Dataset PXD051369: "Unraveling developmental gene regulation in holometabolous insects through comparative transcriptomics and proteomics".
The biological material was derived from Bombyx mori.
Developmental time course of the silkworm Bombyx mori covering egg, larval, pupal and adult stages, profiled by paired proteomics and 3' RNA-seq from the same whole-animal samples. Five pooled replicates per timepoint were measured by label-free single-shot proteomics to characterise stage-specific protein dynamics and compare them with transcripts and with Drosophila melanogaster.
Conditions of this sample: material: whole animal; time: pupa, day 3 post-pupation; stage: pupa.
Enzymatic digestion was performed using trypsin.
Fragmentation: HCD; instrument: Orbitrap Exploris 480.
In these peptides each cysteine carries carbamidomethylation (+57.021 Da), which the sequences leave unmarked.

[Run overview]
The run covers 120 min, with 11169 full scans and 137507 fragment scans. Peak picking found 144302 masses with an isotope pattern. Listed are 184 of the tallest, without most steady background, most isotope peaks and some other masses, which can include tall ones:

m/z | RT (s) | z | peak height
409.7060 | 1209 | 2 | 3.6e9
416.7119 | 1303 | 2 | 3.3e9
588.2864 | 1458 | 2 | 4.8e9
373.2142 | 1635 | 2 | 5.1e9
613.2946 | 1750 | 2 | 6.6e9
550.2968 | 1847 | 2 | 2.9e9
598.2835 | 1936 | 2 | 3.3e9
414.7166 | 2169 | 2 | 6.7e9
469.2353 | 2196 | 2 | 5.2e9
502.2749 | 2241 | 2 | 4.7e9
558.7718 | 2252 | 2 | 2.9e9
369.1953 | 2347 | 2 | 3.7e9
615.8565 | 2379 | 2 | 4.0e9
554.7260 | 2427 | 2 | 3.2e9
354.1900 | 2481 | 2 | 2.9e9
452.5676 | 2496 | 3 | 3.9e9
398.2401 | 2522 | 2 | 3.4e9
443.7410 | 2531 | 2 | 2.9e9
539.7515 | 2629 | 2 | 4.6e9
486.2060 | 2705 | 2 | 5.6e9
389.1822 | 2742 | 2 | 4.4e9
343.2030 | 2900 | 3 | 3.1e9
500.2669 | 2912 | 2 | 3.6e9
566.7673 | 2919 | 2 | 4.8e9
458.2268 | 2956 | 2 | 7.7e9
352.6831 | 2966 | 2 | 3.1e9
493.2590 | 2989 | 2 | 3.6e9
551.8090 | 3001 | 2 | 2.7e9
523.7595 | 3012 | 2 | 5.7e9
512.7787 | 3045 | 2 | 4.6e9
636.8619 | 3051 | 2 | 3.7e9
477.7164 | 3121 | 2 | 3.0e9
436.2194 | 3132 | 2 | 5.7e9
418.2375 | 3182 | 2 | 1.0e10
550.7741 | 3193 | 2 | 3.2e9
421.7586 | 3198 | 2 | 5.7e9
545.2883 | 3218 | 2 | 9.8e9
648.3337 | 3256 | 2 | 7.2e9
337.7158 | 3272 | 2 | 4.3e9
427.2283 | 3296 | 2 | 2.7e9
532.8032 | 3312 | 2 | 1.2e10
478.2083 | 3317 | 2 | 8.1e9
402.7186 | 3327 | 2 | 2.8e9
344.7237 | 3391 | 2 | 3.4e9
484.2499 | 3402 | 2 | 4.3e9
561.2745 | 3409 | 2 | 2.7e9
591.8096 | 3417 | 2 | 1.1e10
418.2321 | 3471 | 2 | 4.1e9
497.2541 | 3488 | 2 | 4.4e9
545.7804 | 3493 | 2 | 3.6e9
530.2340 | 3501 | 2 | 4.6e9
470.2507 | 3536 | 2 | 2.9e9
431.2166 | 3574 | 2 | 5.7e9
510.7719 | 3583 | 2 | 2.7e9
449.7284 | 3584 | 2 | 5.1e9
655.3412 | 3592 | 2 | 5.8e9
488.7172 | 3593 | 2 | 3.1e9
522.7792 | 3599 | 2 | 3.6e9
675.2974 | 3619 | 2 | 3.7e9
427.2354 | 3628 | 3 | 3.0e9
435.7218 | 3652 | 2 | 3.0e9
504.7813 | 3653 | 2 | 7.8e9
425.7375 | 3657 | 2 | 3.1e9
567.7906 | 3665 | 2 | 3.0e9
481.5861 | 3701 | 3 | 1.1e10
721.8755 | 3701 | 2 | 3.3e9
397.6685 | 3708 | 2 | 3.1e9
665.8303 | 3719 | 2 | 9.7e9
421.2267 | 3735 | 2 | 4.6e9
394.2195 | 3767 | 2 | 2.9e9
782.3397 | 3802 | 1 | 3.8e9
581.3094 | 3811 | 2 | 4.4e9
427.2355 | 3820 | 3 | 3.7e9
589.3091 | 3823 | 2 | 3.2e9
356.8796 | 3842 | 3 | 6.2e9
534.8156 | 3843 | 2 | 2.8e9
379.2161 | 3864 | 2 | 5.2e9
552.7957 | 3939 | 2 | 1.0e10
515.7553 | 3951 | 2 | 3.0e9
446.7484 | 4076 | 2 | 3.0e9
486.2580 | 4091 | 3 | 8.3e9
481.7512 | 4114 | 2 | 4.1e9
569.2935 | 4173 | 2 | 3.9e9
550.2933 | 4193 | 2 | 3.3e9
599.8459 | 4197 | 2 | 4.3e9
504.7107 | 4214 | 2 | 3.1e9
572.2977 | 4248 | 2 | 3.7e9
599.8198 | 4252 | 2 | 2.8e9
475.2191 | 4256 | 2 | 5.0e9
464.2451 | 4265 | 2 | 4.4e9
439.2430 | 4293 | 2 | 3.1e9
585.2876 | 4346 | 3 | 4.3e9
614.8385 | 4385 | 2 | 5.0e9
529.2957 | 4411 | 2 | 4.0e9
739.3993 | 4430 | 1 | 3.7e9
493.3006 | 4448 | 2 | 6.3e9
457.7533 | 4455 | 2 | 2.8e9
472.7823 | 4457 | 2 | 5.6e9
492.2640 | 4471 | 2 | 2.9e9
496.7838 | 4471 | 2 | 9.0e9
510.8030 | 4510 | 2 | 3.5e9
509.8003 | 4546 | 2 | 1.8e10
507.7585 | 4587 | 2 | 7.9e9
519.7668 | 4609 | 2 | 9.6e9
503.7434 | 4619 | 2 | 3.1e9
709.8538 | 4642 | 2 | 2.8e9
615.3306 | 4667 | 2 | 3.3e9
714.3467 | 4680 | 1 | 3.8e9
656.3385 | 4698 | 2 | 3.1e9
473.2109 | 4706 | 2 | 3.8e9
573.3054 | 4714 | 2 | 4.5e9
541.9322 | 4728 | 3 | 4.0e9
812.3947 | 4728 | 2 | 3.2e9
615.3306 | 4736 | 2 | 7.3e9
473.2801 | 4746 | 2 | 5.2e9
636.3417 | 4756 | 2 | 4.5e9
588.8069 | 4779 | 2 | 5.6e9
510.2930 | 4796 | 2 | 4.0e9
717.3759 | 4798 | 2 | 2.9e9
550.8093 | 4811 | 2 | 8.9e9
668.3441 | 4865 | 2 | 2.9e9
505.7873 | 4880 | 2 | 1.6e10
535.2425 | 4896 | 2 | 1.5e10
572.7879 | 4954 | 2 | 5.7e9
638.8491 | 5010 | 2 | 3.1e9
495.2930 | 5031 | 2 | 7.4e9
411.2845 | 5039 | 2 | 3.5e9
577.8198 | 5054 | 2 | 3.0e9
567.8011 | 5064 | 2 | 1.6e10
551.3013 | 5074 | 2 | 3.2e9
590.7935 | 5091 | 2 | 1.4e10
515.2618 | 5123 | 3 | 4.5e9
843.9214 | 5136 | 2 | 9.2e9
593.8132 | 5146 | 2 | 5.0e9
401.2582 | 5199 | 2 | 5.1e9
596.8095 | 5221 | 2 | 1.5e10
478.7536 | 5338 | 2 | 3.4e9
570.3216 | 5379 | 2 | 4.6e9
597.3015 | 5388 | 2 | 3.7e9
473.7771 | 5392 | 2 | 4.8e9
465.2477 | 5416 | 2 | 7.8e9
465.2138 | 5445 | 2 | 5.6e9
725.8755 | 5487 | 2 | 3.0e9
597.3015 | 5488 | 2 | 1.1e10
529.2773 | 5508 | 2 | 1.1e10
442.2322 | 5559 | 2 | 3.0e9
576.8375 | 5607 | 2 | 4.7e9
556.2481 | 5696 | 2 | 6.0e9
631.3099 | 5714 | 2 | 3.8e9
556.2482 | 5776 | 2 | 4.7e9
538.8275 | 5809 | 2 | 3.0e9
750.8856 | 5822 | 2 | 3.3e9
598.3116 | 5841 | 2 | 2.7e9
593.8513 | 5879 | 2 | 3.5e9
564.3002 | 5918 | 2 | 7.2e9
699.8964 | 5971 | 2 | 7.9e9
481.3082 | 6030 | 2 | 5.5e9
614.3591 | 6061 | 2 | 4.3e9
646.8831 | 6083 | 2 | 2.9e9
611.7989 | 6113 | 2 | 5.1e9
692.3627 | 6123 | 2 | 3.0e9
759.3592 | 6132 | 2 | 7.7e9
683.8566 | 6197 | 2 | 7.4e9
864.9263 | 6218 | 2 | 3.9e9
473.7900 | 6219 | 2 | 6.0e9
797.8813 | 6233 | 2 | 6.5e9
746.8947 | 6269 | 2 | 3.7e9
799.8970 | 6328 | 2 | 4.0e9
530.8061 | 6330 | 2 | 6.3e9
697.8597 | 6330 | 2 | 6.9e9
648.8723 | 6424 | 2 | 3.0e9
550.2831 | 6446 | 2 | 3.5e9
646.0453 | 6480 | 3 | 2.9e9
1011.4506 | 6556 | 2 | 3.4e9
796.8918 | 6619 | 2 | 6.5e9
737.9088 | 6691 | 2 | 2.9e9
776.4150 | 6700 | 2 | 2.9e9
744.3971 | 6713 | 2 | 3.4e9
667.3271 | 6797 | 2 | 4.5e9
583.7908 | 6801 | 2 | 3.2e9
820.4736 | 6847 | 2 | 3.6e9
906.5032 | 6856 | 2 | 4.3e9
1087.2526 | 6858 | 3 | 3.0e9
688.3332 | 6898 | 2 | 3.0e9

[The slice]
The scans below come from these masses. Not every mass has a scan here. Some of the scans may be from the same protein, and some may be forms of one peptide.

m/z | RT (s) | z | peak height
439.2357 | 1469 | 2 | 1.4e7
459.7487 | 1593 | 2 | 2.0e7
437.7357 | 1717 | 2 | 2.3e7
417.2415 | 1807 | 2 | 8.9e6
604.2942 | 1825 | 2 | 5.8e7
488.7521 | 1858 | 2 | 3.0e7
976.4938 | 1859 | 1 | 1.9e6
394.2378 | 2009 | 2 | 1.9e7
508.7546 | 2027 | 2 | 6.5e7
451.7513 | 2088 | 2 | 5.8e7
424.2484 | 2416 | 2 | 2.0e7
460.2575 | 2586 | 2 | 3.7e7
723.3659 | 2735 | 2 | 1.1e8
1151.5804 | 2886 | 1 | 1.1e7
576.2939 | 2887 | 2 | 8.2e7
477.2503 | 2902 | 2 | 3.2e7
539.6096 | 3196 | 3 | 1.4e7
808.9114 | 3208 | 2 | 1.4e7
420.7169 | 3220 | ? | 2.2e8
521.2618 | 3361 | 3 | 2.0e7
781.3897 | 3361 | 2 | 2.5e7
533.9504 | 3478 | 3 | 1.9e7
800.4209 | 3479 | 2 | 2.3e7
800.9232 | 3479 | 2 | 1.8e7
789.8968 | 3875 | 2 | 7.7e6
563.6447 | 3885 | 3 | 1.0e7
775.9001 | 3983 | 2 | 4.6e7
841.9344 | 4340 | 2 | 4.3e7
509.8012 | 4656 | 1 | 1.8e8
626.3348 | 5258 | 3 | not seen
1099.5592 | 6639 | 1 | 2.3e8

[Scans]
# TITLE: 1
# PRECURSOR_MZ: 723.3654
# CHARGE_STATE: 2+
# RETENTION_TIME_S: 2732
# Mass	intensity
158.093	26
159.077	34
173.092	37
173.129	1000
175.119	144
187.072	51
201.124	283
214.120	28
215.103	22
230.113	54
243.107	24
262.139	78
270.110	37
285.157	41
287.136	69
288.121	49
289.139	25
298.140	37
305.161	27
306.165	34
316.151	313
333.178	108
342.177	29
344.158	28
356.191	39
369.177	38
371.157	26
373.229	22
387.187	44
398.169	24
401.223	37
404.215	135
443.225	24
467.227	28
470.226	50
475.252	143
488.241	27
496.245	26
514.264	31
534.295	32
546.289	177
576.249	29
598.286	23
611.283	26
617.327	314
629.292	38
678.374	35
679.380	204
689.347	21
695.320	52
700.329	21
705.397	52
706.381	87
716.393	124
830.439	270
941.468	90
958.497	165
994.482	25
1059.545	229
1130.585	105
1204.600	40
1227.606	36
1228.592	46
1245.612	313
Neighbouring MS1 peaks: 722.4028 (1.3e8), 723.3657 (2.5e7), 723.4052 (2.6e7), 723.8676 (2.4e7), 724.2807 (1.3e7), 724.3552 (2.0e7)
First choice: TVDATQNVAAAAADK (99%)
Protein: Perilipin-4-like (A0A8R2ANH2)
Labelled peaks: 262.14 = y(2), 333.18 = y(3), 404.22 = y(4), 475.25 = y(5), 546.29 = y(6), 617.33 = y(7), 716.39 = y(8), 830.44 = y(9), 958.50 = y(10), 1059.55 = y(11), 1130.59 = y(12), 1245.61 = y(13), 201.12 = b(2), 316.15 = b(3), 387.19 = b(4), 488.24 = b(5), 941.47 = y(10)-NH3, 1227.61 = y(13)-H2O, 1228.59 = y(13)-NH3, 298.14 = b(3)-H2O, 369.18 = b(4)-H2O, 470.23 = b(5)-H2O, 598.29 = b(6)-H2O, 173.13 = a(2), 159.08 = internal DA-CO, 173.09 = internal AT, 187.07 = internal DA, 214.12 = internal NV, 215.10 = internal VD, 230.11 = internal TQ, 270.11 = internal DAT-H2O, 285.16 = internal NVA, 288.12 = internal DAT, 342.18 = internal QNV, 344.16 = internal TQN, 356.19 = internal NVAA, 443.23 = internal TQNV

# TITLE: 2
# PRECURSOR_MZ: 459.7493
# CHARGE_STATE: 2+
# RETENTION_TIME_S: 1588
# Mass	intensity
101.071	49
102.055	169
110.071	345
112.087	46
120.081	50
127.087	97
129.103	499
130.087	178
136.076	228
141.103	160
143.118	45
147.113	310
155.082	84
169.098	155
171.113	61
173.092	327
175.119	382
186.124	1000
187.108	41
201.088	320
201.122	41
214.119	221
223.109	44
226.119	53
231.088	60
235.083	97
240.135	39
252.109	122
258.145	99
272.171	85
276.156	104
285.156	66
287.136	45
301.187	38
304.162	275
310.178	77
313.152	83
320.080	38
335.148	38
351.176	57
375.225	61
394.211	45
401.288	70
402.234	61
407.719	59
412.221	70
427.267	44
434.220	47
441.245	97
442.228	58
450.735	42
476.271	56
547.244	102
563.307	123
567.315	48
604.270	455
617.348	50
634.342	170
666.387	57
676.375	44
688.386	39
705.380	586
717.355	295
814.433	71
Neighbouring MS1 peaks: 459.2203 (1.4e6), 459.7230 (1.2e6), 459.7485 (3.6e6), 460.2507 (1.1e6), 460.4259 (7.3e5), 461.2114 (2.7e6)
First choice: NVAASTVEK (99%)
Protein: Perilipin-4-like (A0A8R2ANH2)
Labelled peaks: 147.11 = y(1), 276.16 = y(2), 375.23 = y(3), 476.27 = y(4), 563.31 = y(5), 634.34 = y(6), 705.38 = y(7), 214.12 = b(2), 285.16 = b(3), 129.10 = y(1)-H2O, 130.09 = y(1)-NH3, 258.15 = y(2)-H2O, 394.21 = y(8)-NH3²⁺, 186.12 = a(2), 102.06 = immonium E

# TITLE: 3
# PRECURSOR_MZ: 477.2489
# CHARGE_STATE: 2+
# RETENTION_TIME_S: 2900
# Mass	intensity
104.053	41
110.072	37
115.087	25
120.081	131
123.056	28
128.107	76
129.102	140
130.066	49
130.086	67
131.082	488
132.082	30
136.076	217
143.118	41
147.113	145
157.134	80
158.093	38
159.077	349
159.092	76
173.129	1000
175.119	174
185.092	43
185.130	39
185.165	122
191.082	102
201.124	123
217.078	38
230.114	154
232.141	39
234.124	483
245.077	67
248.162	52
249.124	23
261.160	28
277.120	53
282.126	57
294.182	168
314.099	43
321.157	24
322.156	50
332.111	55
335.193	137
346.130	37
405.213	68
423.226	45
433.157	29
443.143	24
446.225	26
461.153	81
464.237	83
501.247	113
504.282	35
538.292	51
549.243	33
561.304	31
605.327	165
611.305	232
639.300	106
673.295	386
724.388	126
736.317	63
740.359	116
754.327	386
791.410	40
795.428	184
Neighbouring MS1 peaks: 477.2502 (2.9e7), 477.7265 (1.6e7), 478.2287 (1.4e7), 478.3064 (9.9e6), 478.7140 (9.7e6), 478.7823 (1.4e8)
First choice: SAALFESTK (90%)
Protein: Perilipin-4-like (A0A8R2ANH2)
Labelled peaks: 147.11 = y(1), 248.16 = y(2), 335.19 = y(3), 464.24 = y(4), 611.31 = y(5), 724.39 = y(6), 795.43 = y(7), 159.08 = b(2), 230.11 = b(3), 129.10 = y(1)-H2O, 130.09 = y(1)-NH3, 446.23 = y(4)-H2O, 131.08 = a(2), 120.08 = immonium F

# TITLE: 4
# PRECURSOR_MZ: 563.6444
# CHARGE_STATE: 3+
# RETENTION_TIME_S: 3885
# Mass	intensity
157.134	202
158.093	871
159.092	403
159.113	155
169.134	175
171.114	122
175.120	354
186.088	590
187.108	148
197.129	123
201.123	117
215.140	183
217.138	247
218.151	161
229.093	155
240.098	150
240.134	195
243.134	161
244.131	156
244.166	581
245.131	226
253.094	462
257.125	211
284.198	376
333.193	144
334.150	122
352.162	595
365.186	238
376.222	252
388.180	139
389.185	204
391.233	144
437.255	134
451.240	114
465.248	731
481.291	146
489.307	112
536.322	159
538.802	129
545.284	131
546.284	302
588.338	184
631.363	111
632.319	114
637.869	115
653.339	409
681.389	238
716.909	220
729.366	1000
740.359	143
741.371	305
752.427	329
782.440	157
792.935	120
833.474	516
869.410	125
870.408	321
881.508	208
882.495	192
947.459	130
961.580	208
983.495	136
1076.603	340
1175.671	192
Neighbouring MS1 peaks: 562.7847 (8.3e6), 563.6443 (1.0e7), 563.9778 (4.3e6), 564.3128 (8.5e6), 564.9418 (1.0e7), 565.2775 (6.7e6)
First choice: NAAASVVDKGSSLIGTAK (99%)
Protein: Perilipin-4-like (A0A8R2ANH2)
Labelled peaks: 218.15 = y(2), 376.22 = y(4), 489.31 = y(5), 833.47 = y(9), 961.58 = y(10), 481.29 = y(10)²⁺, 1076.60 = y(11), 538.80 = y(11)²⁺, 1175.67 = y(12), 588.34 = y(12)²⁺, 637.87 = y(13)²⁺, 681.39 = y(14)²⁺, 716.91 = y(15)²⁺, 752.43 = y(16)²⁺, 186.09 = b(2), 257.13 = b(3), 201.12 = y(2)-NH3, 240.10 = b(3)-NH3, 983.50 = b(11)-NH3, 158.09 = a(2), 284.20 = internal LIG

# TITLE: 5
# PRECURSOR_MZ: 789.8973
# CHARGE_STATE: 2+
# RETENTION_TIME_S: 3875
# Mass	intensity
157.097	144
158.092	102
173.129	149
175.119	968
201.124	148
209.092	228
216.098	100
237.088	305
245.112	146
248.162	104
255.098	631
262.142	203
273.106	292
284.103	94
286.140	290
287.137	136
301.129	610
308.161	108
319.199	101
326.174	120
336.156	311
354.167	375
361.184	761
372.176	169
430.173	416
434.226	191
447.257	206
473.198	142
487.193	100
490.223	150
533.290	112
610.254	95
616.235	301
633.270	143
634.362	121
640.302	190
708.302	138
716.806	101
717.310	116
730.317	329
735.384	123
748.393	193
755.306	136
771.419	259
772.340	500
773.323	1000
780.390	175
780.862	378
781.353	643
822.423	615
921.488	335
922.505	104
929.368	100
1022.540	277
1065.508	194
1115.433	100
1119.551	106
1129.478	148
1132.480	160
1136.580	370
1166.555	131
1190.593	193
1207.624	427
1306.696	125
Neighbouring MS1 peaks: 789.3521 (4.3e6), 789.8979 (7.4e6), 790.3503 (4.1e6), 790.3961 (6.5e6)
First choice: [Acetyl]-ETVANTVSTTVDATK (85%)
Protein: Perilipin-4-like (A0A8R2ANH2)
Labelled peaks: 248.16 = y(2), 319.20 = y(3), 434.23 = y(4), 533.29 = y(5), 735.38 = y(7), 822.42 = y(8), 921.49 = y(9), 1022.54 = y(10), 1136.58 = y(11), 1207.62 = y(12), 1306.70 = y(13), 273.11 = b(2), 372.18 = b(3), 1119.55 = y(11)-NH3, 1190.59 = y(12)-NH3, 255.10 = b(2)-H2O, 354.17 = b(3)-H2O, 640.30 = b(6)-H2O, 245.11 = a(2), 286.14 = internal VDA, 287.14 = internal ANT

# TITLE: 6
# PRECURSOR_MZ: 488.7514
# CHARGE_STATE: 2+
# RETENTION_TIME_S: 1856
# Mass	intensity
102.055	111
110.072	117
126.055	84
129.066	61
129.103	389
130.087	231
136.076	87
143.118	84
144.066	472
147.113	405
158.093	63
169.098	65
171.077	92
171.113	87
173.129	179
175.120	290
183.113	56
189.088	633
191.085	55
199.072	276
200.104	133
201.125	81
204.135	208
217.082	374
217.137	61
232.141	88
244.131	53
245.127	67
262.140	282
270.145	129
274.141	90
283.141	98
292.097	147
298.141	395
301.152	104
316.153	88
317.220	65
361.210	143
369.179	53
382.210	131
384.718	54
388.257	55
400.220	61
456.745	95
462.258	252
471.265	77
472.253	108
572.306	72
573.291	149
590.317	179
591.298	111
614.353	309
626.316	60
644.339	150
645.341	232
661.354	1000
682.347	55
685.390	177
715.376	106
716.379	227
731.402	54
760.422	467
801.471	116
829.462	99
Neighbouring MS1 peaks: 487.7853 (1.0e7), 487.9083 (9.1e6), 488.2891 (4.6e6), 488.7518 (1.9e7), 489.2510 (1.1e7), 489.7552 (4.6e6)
First choice: DTVAQTVDK (99%)
Protein: Perilipin-4-like (A0A8R2ANH2)
Labelled peaks: 147.11 = y(1), 262.14 = y(2), 361.21 = y(3), 462.26 = y(4), 590.32 = y(5), 661.35 = y(6), 760.42 = y(7), 217.08 = b(2), 316.15 = b(3), 129.10 = y(1)-H2O, 130.09 = y(1)-NH3, 244.13 = y(2)-H2O, 572.31 = y(5)-H2O, 573.29 = y(5)-NH3, 199.07 = b(2)-H2O, 298.14 = b(3)-H2O, 369.18 = b(4)-H2O, 189.09 = a(2), 143.12 = internal VA-CO, 171.11 = internal VA, 173.13 = internal TV-CO, 183.11 = internal TV-H2O, 200.10 = internal AQ, 201.13 = internal TV, 283.14 = internal AQT-H2O, 301.15 = internal AQT, 400.22 = internal TVAQ

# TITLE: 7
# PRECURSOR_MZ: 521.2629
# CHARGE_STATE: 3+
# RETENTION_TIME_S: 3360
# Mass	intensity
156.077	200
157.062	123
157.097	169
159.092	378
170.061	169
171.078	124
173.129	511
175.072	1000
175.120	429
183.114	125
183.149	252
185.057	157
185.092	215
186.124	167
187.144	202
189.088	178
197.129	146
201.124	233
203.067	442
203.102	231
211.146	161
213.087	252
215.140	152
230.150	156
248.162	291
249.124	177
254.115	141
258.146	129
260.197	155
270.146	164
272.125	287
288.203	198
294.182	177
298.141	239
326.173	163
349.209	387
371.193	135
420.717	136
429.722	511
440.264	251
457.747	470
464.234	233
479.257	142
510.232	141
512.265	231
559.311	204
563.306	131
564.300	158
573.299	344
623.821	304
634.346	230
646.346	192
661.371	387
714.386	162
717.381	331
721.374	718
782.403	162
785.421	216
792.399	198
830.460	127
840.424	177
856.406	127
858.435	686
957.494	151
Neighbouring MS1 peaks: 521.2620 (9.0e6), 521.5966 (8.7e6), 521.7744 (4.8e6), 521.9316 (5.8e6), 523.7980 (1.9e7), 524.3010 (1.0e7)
First choice: DSLTSTVHSAVDTTK (99%)
Protein: Perilipin-4-like (A0A8R2ANH2)
Labelled peaks: 248.16 = y(2), 349.21 = y(3), 464.23 = y(4), 563.31 = y(5), 634.35 = y(6), 721.37 = y(7), 858.44 = y(8), 429.72 = y(8)²⁺, 957.49 = y(9), 479.26 = y(9)²⁺, 573.30 = y(11)²⁺, 623.82 = y(12)²⁺, 203.07 = b(2), 230.15 = y(2)-H2O, 840.42 = y(8)-H2O, 420.72 = y(8)-H2O²⁺, 185.06 = b(2)-H2O, 298.14 = b(3)-H2O, 175.07 = a(2), 171.08 = internal TS-H2O, 173.13 = internal SL-CO, 183.11 = internal SL-H2O, 185.09 = internal TT-H2O, 187.14 = internal LT-CO, 189.09 = internal TS, 197.13 = internal LT-H2O, 201.12 = internal SL, 203.10 = internal TT, 215.14 = internal LT, 258.15 = internal SAV

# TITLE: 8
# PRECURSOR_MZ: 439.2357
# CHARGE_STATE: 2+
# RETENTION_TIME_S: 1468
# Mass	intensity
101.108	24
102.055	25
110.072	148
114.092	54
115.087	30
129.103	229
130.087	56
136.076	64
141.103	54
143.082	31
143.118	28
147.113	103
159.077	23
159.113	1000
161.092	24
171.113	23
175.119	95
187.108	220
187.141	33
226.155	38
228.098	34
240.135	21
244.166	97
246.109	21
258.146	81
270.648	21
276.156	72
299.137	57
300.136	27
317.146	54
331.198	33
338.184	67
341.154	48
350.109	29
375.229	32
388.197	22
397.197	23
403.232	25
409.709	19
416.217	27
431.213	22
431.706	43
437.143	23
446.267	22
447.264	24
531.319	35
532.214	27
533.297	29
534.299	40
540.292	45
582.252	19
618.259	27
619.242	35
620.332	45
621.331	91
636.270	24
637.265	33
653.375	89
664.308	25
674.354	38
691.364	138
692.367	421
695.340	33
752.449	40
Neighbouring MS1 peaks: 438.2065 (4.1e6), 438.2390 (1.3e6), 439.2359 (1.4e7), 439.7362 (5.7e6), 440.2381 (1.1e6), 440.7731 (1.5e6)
First choice: SVASSAVEK (99%)
Protein: Perilipin-4-like (A0A8R2ANH2)
Labelled peaks: 147.11 = y(1), 276.16 = y(2), 375.23 = y(3), 446.27 = y(4), 533.30 = y(5), 620.33 = y(6), 691.36 = y(7), 187.11 = b(2), 258.15 = b(3), 129.10 = y(1)-H2O, 130.09 = y(1)-NH3, 240.14 = b(3)-H2O, 159.11 = a(2), 143.12 = internal VA-CO, 159.08 = internal AS, 171.11 = internal VA, 228.10 = internal ASS-H2O, 246.11 = internal ASS, 317.15 = internal ASSA, 101.11 = immonium K, 102.06 = immonium E

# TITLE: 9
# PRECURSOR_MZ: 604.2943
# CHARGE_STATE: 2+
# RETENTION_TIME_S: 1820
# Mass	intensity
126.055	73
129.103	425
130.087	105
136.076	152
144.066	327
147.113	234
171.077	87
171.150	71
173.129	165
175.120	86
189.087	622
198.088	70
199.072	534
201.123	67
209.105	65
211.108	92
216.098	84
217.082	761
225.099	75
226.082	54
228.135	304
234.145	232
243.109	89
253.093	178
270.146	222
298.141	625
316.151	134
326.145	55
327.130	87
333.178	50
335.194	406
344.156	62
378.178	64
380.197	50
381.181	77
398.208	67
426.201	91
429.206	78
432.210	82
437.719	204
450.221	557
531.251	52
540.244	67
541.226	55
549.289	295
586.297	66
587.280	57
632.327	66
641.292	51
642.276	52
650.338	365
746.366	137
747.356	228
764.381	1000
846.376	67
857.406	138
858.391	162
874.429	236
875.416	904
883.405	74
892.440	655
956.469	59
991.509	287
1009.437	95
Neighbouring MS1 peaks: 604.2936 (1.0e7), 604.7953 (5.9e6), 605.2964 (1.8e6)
First choice: DTVQNTVDTSK (99%)
Protein: Perilipin-4-like (A0A8R2ANH2)
Labelled peaks: 147.11 = y(1), 234.15 = y(2), 335.19 = y(3), 450.22 = y(4), 549.29 = y(5), 650.34 = y(6), 764.38 = y(7), 892.44 = y(8), 991.51 = y(9), 217.08 = b(2), 316.15 = b(3), 129.10 = y(1)-H2O, 130.09 = y(1)-NH3, 432.21 = y(4)-H2O, 632.33 = y(6)-H2O, 746.37 = y(7)-H2O, 747.36 = y(7)-NH3, 874.43 = y(8)-H2O, 875.42 = y(8)-NH3, 437.72 = y(8)-H2O²⁺, 199.07 = b(2)-H2O, 298.14 = b(3)-H2O, 426.20 = b(4)-H2O, 540.24 = b(5)-H2O, 541.23 = b(5)-NH3, 641.29 = b(6)-H2O, 642.28 = b(6)-NH3, 189.09 = a(2), 173.13 = internal TV-CO, 198.09 = internal NT-H2O, 201.12 = internal TV, 216.10 = internal NT, 228.14 = internal VQ, 243.11 = internal QN, 326.15 = internal QNT-H2O, 344.16 = internal QNT

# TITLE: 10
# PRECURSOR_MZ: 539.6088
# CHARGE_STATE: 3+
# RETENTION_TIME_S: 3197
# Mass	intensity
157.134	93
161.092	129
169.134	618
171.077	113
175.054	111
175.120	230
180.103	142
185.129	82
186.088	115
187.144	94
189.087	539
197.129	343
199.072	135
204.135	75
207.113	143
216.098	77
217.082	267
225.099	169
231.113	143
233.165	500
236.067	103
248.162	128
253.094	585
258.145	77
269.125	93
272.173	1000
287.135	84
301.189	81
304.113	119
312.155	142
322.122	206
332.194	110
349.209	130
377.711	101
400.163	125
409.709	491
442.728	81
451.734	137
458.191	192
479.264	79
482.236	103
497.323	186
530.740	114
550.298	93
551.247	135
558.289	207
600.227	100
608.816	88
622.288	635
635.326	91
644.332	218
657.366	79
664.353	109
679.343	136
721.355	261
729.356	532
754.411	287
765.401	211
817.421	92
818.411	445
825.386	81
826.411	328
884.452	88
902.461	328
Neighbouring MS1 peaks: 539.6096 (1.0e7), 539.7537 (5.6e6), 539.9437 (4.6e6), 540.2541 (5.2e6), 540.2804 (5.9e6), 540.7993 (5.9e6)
First choice: DTLANTVHTTVDTTK (99%)
Protein: Perilipin-4-like (A0A8R2ANH2)
Labelled peaks: 248.16 = y(2), 349.21 = y(3), 664.35 = y(6), 765.40 = y(7), 902.46 = y(8), 451.73 = y(8)²⁺, 608.82 = y(11)²⁺, 644.33 = y(12)²⁺, 217.08 = b(2), 884.45 = y(8)-H2O, 442.73 = y(8)-H2O²⁺, 635.33 = y(12)-H2O²⁺, 199.07 = b(2)-H2O, 312.16 = b(3)-H2O, 189.09 = a(2), 269.13 = internal ANT-H2O, 287.14 = internal ANT
Probably mixed in: DHFEAFGQK/2 at m/z 539.75, with 253.09 = b(2), 332.19 = y(3), 400.16 = b(3), 479.26 = y(4), 550.30 = y(5), 679.34 = y(6), 826.41 = y(7)

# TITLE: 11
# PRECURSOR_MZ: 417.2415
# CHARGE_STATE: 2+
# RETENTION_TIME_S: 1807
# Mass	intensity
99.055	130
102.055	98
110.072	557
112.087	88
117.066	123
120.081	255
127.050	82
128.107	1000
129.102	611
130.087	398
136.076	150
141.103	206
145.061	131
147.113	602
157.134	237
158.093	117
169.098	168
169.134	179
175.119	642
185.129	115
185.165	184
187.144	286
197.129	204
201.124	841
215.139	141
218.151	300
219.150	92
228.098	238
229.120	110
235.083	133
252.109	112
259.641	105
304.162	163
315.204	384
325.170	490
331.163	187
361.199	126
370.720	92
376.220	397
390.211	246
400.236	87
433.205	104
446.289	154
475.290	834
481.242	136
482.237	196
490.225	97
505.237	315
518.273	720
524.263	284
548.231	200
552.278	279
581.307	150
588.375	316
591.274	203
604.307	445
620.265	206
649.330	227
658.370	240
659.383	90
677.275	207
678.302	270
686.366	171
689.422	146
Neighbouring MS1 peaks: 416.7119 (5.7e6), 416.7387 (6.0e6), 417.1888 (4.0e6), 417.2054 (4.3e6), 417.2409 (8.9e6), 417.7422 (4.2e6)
First choice: GSTIVGTAK (95%)
Protein: Perilipin-4-like (A0A8R2ANH2)
Labelled peaks: 147.11 = y(1), 218.15 = y(2), 376.22 = y(4), 475.29 = y(5), 588.38 = y(6), 689.42 = y(7), 145.06 = b(2), 129.10 = y(1)-H2O, 130.09 = y(1)-NH3, 201.12 = y(2)-NH3, 127.05 = b(2)-H2O, 228.10 = b(3)-H2O, 117.07 = a(2)

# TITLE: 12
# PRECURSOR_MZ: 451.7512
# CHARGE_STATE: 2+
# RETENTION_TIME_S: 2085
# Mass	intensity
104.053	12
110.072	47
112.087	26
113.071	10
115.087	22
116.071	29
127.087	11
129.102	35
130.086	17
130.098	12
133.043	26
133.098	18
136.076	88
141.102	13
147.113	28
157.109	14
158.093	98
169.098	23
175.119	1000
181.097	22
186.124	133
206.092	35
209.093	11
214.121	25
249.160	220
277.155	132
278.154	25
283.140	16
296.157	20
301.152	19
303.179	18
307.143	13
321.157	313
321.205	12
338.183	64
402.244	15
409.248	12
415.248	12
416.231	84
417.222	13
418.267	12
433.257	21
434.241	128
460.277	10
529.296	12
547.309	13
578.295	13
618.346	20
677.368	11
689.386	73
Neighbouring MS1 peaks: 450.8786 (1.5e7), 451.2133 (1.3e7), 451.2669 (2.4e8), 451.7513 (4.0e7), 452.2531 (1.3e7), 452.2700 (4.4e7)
First choice: NVAASAIEK (90%)
Protein: Perilipin-4-like (A0A8R2ANH2)
Labelled peaks: 147.11 = y(1), 460.28 = y(4), 547.31 = y(5), 618.35 = y(6), 689.39 = y(7), 214.12 = b(2), 129.10 = y(1)-H2O, 130.09 = y(1)-NH3, 529.30 = y(5)-H2O, 338.18 = b(4)-H2O, 186.12 = a(2)

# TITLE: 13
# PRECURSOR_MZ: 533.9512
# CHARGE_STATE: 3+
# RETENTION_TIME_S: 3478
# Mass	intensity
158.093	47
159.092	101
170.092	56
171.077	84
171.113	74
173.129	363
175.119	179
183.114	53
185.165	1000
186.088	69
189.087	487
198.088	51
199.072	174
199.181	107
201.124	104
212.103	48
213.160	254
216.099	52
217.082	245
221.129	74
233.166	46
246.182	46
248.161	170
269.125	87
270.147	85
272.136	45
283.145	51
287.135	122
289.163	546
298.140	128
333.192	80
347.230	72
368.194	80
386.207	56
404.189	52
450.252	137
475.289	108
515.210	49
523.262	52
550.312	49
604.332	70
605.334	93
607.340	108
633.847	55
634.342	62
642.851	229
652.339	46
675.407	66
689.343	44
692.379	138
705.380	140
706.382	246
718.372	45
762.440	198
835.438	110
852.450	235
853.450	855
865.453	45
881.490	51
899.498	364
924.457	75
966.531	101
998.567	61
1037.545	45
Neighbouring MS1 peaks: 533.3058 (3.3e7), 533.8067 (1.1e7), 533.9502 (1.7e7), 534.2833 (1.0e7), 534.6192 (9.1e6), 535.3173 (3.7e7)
First choice: DTVANTVHSTVNLTK (99%)
Protein: Perilipin-4-like (A0A8R2ANH2)
Labelled peaks: 248.16 = y(2), 475.29 = y(4), 675.41 = y(6), 762.44 = y(7), 899.50 = y(8), 450.25 = y(8)²⁺, 998.57 = y(9), 550.31 = y(10)²⁺, 642.85 = y(12)²⁺, 692.38 = y(13)²⁺, 217.08 = b(2), 881.49 = y(8)-H2O, 633.85 = y(12)-H2O²⁺, 634.34 = y(12)-NH3²⁺, 199.07 = b(2)-H2O, 298.14 = b(3)-H2O, 189.09 = a(2), 269.13 = internal ANT-H2O, 287.14 = internal ANT, 386.21 = internal TVAN

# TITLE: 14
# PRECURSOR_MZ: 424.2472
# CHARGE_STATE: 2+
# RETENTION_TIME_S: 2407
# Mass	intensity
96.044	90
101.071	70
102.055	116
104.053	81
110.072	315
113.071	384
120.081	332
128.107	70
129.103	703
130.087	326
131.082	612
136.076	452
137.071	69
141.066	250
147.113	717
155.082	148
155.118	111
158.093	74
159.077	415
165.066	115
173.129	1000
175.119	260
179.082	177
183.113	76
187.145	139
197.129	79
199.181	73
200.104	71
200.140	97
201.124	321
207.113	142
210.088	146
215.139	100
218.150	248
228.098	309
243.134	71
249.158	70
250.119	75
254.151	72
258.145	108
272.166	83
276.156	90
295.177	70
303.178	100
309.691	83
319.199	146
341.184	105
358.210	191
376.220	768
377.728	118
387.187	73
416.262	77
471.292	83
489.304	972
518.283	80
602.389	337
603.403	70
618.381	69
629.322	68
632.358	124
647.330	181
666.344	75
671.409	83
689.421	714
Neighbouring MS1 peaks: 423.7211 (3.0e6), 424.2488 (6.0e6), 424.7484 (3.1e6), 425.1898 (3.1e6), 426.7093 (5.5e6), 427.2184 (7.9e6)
First choice: GTSLIGTAK (99%)
Protein: Perilipin-4-like (A0A8R2ANH2)
Labelled peaks: 147.11 = y(1), 218.15 = y(2), 319.20 = y(3), 376.22 = y(4), 489.30 = y(5), 602.39 = y(6), 689.42 = y(7), 159.08 = b(2), 129.10 = y(1)-H2O, 130.09 = y(1)-NH3, 200.14 = y(2)-H2O, 201.12 = y(2)-NH3, 358.21 = y(4)-H2O, 471.29 = y(5)-H2O, 671.41 = y(7)-H2O, 141.07 = b(2)-H2O, 228.10 = b(3)-H2O, 341.18 = b(4)-H2O, 131.08 = a(2)

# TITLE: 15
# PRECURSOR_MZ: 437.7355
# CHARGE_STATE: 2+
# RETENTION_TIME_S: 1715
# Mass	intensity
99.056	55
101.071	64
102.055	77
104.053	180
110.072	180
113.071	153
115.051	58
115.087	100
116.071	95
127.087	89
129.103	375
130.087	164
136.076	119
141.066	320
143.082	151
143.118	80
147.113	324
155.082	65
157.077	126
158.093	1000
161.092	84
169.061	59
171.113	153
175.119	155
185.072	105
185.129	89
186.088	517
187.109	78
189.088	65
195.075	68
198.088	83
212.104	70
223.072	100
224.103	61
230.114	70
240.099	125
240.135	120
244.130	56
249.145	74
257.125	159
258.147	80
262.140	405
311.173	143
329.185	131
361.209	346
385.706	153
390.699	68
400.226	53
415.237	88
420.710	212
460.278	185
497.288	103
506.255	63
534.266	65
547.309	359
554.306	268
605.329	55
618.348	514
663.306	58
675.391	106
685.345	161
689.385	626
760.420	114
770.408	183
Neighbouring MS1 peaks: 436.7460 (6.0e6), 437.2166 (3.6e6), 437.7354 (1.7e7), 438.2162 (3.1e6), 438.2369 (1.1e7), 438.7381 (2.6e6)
Compared with scan 4, the neutral mass is about 814.45 Da lighter. Shared peaks include scan 4's b(2) and b(3). Shifted by that mass: that scan's y(11) to 262.14 (y(2) here), y(12) to 361.21 (y(3) here).
First choice: NAAASVVDK (99%)
Protein: Perilipin-4-like (A0A8R2ANH2)
Labelled peaks: 147.11 = y(1), 262.14 = y(2), 361.21 = y(3), 460.28 = y(4), 547.31 = y(5), 618.35 = y(6), 689.39 = y(7), 760.42 = y(8), 186.09 = b(2), 257.13 = b(3), 129.10 = y(1)-H2O, 130.09 = y(1)-NH3, 244.13 = y(2)-H2O, 169.06 = b(2)-NH3, 240.10 = b(3)-NH3, 158.09 = a(2), 115.09 = internal AA-CO, 143.08 = internal AA, 187.11 = internal SV, 212.10 = internal AAS-H2O, 230.11 = internal AAS, 240.14 = internal ASV-H2O, 258.15 = internal ASV, 329.19 = internal AASV

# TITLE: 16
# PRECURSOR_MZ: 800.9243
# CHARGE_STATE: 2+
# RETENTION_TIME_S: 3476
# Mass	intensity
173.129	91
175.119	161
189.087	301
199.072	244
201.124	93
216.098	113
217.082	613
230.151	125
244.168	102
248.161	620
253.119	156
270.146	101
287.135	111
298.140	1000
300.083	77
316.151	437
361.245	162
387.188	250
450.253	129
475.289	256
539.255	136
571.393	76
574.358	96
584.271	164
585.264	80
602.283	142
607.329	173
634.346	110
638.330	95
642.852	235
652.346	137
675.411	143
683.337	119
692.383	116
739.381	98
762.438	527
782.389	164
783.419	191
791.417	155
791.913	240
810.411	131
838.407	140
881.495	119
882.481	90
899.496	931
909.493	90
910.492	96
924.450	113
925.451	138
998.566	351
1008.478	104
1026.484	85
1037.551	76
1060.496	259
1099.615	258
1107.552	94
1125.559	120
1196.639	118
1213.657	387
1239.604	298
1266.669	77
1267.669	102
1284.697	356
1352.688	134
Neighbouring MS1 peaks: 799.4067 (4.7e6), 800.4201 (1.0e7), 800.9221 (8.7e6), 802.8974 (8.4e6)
First choice: DTVANTVHSTVNLTK as its M+1 isotope (99%)
Protein: Perilipin-4-like (A0A8R2ANH2)
Labelled peaks: 248.16 = y(2), 361.25 = y(3), 475.29 = y(4), 574.36 = y(5), 675.41 = y(6), 762.44 = y(7), 899.50 = y(8), 450.25 = y(8)²⁺, 998.57 = y(9), 1099.62 = y(10), 1213.66 = y(11), 607.33 = y(11)²⁺, 1284.70 = y(12), 642.85 = y(12)²⁺, 692.38 = y(13)²⁺, 217.08 = b(2), 316.15 = b(3), 387.19 = b(4), 602.28 = b(6), 838.41 = b(8), 1026.48 = b(10), 1125.56 = b(11), 1239.60 = b(12), 1352.69 = b(13), 230.15 = y(2)-H2O, 881.50 = y(8)-H2O, 1196.64 = y(11)-NH3, 1267.67 = y(12)-NH3, 199.07 = b(2)-H2O, 298.14 = b(3)-H2O, 584.27 = b(6)-H2O, 683.34 = b(7)-H2O, 1008.48 = b(10)-H2O, 1107.55 = b(11)-H2O, 189.09 = a(2), 810.41 = a(8), 791.42 = prec-H2O²⁺, 791.91 = prec-NH3²⁺, 173.13 = internal TV-CO, 201.12 = internal TV, 216.10 = internal NT, 287.14 = internal ANT

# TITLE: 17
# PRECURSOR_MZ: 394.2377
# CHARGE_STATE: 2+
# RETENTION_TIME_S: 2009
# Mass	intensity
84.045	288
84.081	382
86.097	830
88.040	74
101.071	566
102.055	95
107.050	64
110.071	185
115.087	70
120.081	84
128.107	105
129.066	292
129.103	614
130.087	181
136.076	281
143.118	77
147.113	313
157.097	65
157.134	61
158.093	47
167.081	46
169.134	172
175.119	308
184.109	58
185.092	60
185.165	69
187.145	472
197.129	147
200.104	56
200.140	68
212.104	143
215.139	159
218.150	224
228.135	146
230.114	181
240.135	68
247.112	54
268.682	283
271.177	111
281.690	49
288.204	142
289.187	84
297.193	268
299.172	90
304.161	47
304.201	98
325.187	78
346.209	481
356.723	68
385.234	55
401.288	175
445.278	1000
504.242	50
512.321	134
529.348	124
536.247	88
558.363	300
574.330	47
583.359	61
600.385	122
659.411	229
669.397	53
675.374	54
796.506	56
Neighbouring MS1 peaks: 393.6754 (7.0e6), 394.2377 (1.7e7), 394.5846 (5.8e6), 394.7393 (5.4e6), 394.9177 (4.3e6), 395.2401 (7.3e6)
First choice: GATIVGAAK (99%)
Protein: Perilipin-4-like (A0A8R2ANH2)
Labelled peaks: 147.11 = y(1), 218.15 = y(2), 289.19 = y(3), 346.21 = y(4), 445.28 = y(5), 558.36 = y(6), 659.41 = y(7), 129.07 = b(2), 230.11 = b(3), 129.10 = y(1)-H2O, 130.09 = y(1)-NH3, 200.14 = y(2)-H2O, 271.18 = y(3)-H2O, 356.72 = y(8)-H2O²⁺, 212.10 = b(3)-H2O, 325.19 = b(4)-H2O, 101.07 = a(2), 385.23 = prec-H2O²⁺, 157.10 = internal VG, 187.15 = internal TI-CO, 197.13 = internal TI-H2O, 200.10 = internal GAA, 215.14 = internal TI, 228.14 = internal VGA, 299.17 = internal VGAA, 84.08 = immonium K-NH3, 86.10 = immonium L/I
Probably mixed in: EKKPVAQIIR/3 at m/z 394.58, with 175.12 = y(1), 288.20 = y(2), 401.29 = y(3), 529.35 = y(4), 600.39 = y(5), 796.51 = y(7)

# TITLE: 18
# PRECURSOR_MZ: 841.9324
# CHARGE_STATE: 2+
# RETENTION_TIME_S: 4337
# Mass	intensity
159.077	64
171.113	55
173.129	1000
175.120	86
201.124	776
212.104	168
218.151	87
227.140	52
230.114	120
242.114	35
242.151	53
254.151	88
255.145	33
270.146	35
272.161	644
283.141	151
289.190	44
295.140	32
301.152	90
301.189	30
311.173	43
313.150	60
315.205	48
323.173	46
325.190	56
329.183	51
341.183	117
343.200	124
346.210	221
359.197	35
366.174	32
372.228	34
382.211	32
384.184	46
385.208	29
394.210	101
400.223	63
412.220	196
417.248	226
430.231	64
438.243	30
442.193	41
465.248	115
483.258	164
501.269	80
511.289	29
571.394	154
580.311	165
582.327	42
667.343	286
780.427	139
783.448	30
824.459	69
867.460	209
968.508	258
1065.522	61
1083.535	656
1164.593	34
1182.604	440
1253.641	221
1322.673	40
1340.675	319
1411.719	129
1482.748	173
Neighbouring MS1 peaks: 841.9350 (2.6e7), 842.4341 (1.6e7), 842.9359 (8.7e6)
First choice: TVAASAVDTSLSYAGAAK (99%)
Protein: Perilipin-4-like (A0A8R2ANH2)
Labelled peaks: 218.15 = y(2), 289.19 = y(3), 346.21 = y(4), 417.25 = y(5), 580.31 = y(6), 667.34 = y(7), 780.43 = y(8), 867.46 = y(9), 968.51 = y(10), 1083.54 = y(11), 1182.60 = y(12), 1253.64 = y(13), 1340.68 = y(14), 1411.72 = y(15), 1482.75 = y(16), 201.12 = b(2), 272.16 = b(3), 343.20 = b(4), 430.23 = b(5), 501.27 = b(6), 329.18 = y(4)-NH3, 400.22 = y(5)-NH3, 1065.52 = y(11)-H2O, 1164.59 = y(12)-H2O, 1322.67 = y(14)-H2O, 254.15 = b(3)-H2O, 325.19 = b(4)-H2O, 412.22 = b(5)-H2O, 483.26 = b(6)-H2O, 582.33 = b(7)-H2O, 173.13 = a(2), 315.21 = a(4), 159.08 = internal AS, 171.11 = internal VA, 212.10 = internal AAS-H2O, 230.11 = internal AAS, 242.15 = internal VAA, 301.15 = internal AASA

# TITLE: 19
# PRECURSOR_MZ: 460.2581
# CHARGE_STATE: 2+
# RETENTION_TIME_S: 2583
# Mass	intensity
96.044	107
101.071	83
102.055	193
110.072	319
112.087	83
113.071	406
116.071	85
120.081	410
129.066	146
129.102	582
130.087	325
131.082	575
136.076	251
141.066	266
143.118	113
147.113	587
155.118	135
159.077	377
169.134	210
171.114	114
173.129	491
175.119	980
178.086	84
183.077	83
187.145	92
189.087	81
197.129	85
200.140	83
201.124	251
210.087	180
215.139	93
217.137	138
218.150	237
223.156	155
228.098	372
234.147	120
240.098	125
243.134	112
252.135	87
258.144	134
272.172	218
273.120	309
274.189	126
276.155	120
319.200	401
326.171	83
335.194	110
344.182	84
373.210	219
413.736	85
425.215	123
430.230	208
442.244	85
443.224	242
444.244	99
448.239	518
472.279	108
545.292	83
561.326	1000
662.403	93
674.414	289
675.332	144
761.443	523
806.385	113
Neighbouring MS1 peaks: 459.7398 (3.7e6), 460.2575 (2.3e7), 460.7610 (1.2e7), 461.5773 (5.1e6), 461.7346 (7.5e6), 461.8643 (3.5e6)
First choice: GTSLIETAK (99%)
Protein: Perilipin-4-like (A0A8R2ANH2)
Labelled peaks: 147.11 = y(1), 218.15 = y(2), 319.20 = y(3), 448.24 = y(4), 561.33 = y(5), 674.41 = y(6), 761.44 = y(7), 159.08 = b(2), 472.28 = b(5), 129.10 = y(1)-H2O, 130.09 = y(1)-NH3, 200.14 = y(2)-H2O, 201.12 = y(2)-NH3, 430.23 = y(4)-H2O, 141.07 = b(2)-H2O, 228.10 = b(3)-H2O, 131.08 = a(2), 189.09 = internal TS, 215.14 = internal IE-CO, 243.13 = internal IE, 326.17 = internal IET-H2O, 344.18 = internal IET, 102.06 = immonium E

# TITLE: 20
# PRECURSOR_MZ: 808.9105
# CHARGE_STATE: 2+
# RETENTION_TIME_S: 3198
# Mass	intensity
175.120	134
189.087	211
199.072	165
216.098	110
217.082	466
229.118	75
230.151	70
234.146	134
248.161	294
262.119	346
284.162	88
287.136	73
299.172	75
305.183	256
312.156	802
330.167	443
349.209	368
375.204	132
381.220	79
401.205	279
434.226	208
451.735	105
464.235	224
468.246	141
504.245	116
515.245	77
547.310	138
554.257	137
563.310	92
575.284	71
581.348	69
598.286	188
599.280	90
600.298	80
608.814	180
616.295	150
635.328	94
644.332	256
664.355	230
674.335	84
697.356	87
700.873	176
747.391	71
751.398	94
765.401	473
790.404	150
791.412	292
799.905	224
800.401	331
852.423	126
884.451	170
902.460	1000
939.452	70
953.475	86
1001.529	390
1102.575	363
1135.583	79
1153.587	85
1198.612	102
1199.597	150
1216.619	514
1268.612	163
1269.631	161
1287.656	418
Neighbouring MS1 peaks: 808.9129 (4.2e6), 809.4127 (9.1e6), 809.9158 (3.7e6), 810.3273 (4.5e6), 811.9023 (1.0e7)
The same neutral mass as scan 10, in a different charge state and at about the same time. Shared peaks include that scan's y(2), y(3), y(6), y(7), y(8), y(8)²⁺, y(11)²⁺ and y(12)²⁺.
First choice: DTLANTVHTTVDTTK (99%)
Protein: Perilipin-4-like (A0A8R2ANH2)
Labelled peaks: 248.16 = y(2), 349.21 = y(3), 464.24 = y(4), 563.31 = y(5), 664.36 = y(6), 765.40 = y(7), 902.46 = y(8), 451.74 = y(8)²⁺, 1001.53 = y(9), 1102.58 = y(10), 1216.62 = y(11), 608.81 = y(11)²⁺, 1287.66 = y(12), 644.33 = y(12)²⁺, 700.87 = y(13)²⁺, 751.40 = y(14)²⁺, 217.08 = b(2), 330.17 = b(3), 401.21 = b(4), 515.25 = b(5), 616.30 = b(6), 852.42 = b(8), 953.48 = b(9), 1153.59 = b(11), 1268.61 = b(12), 230.15 = y(2)-H2O, 747.39 = y(7)-H2O, 884.45 = y(8)-H2O, 1198.61 = y(11)-H2O, 1199.60 = y(11)-NH3, 600.30 = y(11)-NH3²⁺, 635.33 = y(12)-H2O²⁺, 199.07 = b(2)-H2O, 312.16 = b(3)-H2O, 598.29 = b(6)-H2O, 697.36 = b(7)-H2O, 1135.58 = b(11)-H2O, 189.09 = a(2), 799.91 = prec-H2O²⁺, 800.40 = prec-NH3²⁺, 216.10 = internal NT, 287.14 = internal ANT, 299.17 = internal LAN

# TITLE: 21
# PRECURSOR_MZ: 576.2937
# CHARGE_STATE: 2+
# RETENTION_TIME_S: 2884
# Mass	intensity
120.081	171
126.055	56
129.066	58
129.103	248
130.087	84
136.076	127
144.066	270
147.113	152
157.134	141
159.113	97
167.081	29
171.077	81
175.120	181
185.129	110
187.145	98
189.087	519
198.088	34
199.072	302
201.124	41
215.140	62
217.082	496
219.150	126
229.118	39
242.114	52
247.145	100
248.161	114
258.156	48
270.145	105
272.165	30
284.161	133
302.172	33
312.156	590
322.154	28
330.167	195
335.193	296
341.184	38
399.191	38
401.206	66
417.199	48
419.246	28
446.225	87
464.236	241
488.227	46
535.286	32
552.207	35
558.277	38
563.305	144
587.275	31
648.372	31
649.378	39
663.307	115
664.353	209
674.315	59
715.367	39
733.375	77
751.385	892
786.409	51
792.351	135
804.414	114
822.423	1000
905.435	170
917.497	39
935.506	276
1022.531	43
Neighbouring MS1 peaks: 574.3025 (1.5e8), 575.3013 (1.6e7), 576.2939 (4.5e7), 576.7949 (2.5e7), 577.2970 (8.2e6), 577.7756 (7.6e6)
First choice: DTLASTVESTK (99%)
Protein: Perilipin-4-like (A0A8R2ANH2)
Labelled peaks: 147.11 = y(1), 248.16 = y(2), 335.19 = y(3), 464.24 = y(4), 563.31 = y(5), 664.35 = y(6), 751.39 = y(7), 822.42 = y(8), 935.51 = y(9), 217.08 = b(2), 330.17 = b(3), 401.21 = b(4), 129.10 = y(1)-H2O, 130.09 = y(1)-NH3, 446.23 = y(4)-H2O, 733.38 = y(7)-H2O, 804.41 = y(8)-H2O, 917.50 = y(9)-H2O, 199.07 = b(2)-H2O, 312.16 = b(3)-H2O, 189.09 = a(2), 302.17 = a(3), 157.13 = internal LA-CO, 185.13 = internal LA, 187.15 = internal TL-CO, 201.12 = internal TV, 215.14 = internal TL, 229.12 = internal VE, 417.20 = internal STVE

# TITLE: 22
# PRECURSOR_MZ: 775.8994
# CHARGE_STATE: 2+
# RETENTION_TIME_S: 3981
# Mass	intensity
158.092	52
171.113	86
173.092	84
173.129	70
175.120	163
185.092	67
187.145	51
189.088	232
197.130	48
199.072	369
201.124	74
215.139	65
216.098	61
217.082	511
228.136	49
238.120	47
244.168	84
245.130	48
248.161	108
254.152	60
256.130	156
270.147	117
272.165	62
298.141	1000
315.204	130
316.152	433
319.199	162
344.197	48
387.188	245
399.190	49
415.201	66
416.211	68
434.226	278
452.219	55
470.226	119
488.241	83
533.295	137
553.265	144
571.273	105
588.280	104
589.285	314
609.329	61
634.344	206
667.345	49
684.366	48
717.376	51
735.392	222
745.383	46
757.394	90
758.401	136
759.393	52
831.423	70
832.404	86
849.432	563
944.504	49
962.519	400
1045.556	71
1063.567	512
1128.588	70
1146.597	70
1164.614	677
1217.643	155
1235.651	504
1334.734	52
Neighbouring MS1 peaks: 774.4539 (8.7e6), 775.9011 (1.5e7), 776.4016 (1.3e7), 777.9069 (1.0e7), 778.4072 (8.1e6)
First choice: DTVATTLNTTVDATK (99%)
Protein: Perilipin-4-like (A0A8R2ANH2)
Labelled peaks: 248.16 = y(2), 319.20 = y(3), 434.23 = y(4), 533.30 = y(5), 634.34 = y(6), 735.39 = y(7), 849.43 = y(8), 962.52 = y(9), 1063.57 = y(10), 1164.61 = y(11), 1235.65 = y(12), 217.08 = b(2), 316.15 = b(3), 387.19 = b(4), 488.24 = b(5), 589.29 = b(6), 416.21 = y(4)-H2O, 717.38 = y(7)-H2O, 831.42 = y(8)-H2O, 832.40 = y(8)-NH3, 944.50 = y(9)-H2O, 1045.56 = y(10)-H2O, 1146.60 = y(11)-H2O, 1217.64 = y(12)-H2O, 609.33 = y(12)-H2O²⁺, 199.07 = b(2)-H2O, 298.14 = b(3)-H2O, 470.23 = b(5)-H2O, 571.27 = b(6)-H2O, 684.37 = b(7)-H2O, 189.09 = a(2), 171.11 = internal VA, 173.09 = internal AT, 173.13 = internal TV-CO, 187.15 = internal TL-CO, 197.13 = internal TL-H2O, 201.12 = internal TV, 215.14 = internal TL, 216.10 = internal NT, 228.14 = internal LN

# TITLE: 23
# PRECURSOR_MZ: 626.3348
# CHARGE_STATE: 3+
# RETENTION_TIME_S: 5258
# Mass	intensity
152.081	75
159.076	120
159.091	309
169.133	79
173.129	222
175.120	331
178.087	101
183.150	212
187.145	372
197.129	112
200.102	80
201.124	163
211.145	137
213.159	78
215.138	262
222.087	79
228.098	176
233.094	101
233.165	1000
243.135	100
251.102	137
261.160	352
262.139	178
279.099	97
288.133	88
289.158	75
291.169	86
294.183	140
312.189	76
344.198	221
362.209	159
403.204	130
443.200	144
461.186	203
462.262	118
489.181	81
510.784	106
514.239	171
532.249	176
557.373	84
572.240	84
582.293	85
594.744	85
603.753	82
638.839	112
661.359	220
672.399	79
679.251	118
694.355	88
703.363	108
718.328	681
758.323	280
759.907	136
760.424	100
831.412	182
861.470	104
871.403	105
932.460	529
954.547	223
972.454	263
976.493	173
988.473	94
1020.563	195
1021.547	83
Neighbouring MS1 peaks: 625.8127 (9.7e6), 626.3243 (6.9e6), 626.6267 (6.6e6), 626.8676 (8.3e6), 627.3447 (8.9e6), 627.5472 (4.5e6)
Relative to scan 6, this peptide measures about 900.49 Da heavier. The peaks in common include that scan's y(2), y(4), y(6) and y(7).
First choice: GTSLIETAKDTVAQTVDK (90%)
Protein: Perilipin-4-like (A0A8R2ANH2)
Labelled peaks: 262.14 = y(2), 462.26 = y(4), 661.36 = y(6), 760.42 = y(7), 861.47 = y(8), 976.49 = y(9), 638.84 = y(12)²⁺, 703.36 = y(13)²⁺, 759.91 = y(14)²⁺, 159.08 = b(2), 694.36 = y(13)-H2O²⁺, 228.10 = b(3)-H2O

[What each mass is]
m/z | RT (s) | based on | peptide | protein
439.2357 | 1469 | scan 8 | SVASSAVEK | Perilipin-4-like (A0A8R2ANH2)
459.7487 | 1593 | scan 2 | NVAASTVEK | Perilipin-4-like (A0A8R2ANH2)
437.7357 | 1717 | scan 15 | NAAASVVDK | Perilipin-4-like (A0A8R2ANH2)
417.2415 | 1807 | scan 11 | GSTIVGTAK | Perilipin-4-like (A0A8R2ANH2)
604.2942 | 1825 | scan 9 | DTVQNTVDTSK | Perilipin-4-like (A0A8R2ANH2)
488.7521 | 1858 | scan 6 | DTVAQTVDK | Perilipin-4-like (A0A8R2ANH2)
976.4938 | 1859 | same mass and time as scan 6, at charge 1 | DTVAQTVDK | Perilipin-4-like (A0A8R2ANH2)
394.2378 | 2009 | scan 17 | GATIVGAAK | Perilipin-4-like (A0A8R2ANH2)
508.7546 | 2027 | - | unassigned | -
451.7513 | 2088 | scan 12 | NVAASAIEK | Perilipin-4-like (A0A8R2ANH2)
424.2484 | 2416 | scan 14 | GTSLIGTAK | Perilipin-4-like (A0A8R2ANH2)
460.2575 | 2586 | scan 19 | GTSLIETAK | Perilipin-4-like (A0A8R2ANH2)
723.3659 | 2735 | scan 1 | TVDATQNVAAAAADK | Perilipin-4-like (A0A8R2ANH2)
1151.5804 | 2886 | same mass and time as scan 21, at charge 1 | DTLASTVESTK | Perilipin-4-like (A0A8R2ANH2)
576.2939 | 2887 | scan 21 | DTLASTVESTK | Perilipin-4-like (A0A8R2ANH2)
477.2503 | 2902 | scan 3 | SAALFESTK | Perilipin-4-like (A0A8R2ANH2)
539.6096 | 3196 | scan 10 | DTLANTVHTTVDTTK | Perilipin-4-like (A0A8R2ANH2)
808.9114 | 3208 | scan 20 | DTLANTVHTTVDTTK | Perilipin-4-like (A0A8R2ANH2)
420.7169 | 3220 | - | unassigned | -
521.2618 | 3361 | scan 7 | DSLTSTVHSAVDTTK | Perilipin-4-like (A0A8R2ANH2)
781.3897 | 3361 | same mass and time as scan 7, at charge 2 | DSLTSTVHSAVDTTK | Perilipin-4-like (A0A8R2ANH2)
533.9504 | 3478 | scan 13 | DTVANTVHSTVNLTK | Perilipin-4-like (A0A8R2ANH2)
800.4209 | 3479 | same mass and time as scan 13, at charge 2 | DTVANTVHSTVNLTK | Perilipin-4-like (A0A8R2ANH2)
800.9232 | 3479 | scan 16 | DTVANTVHSTVNLTK as its M+1 isotope | Perilipin-4-like (A0A8R2ANH2)
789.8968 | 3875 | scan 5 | [Acetyl]-ETVANTVSTTVDATK | Perilipin-4-like (A0A8R2ANH2)
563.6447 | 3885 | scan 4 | NAAASVVDKGSSLIGTAK | Perilipin-4-like (A0A8R2ANH2)
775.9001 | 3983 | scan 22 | DTVATTLNTTVDATK | Perilipin-4-like (A0A8R2ANH2)
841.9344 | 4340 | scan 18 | TVAASAVDTSLSYAGAAK | Perilipin-4-like (A0A8R2ANH2)
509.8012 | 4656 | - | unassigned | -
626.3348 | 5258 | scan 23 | GTSLIETAKDTVAQTVDK | Perilipin-4-like (A0A8R2ANH2)
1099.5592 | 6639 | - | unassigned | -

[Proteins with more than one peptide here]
- Scans 1, 2, 3, 4, 5, 6, 7, 8, 9, 10, 11, 12, 13, 14, 15, 16, 17, 18, 19, 20, 21, 22 and 23: 21 peptides of Perilipin-4-like (A0A8R2ANH2). These scans cover residues 300-308, 324-352, 371-385, 419-427, 437-451, 461-493, 503-535, 560-577, 580-612 and 636-670 of its 857 residues.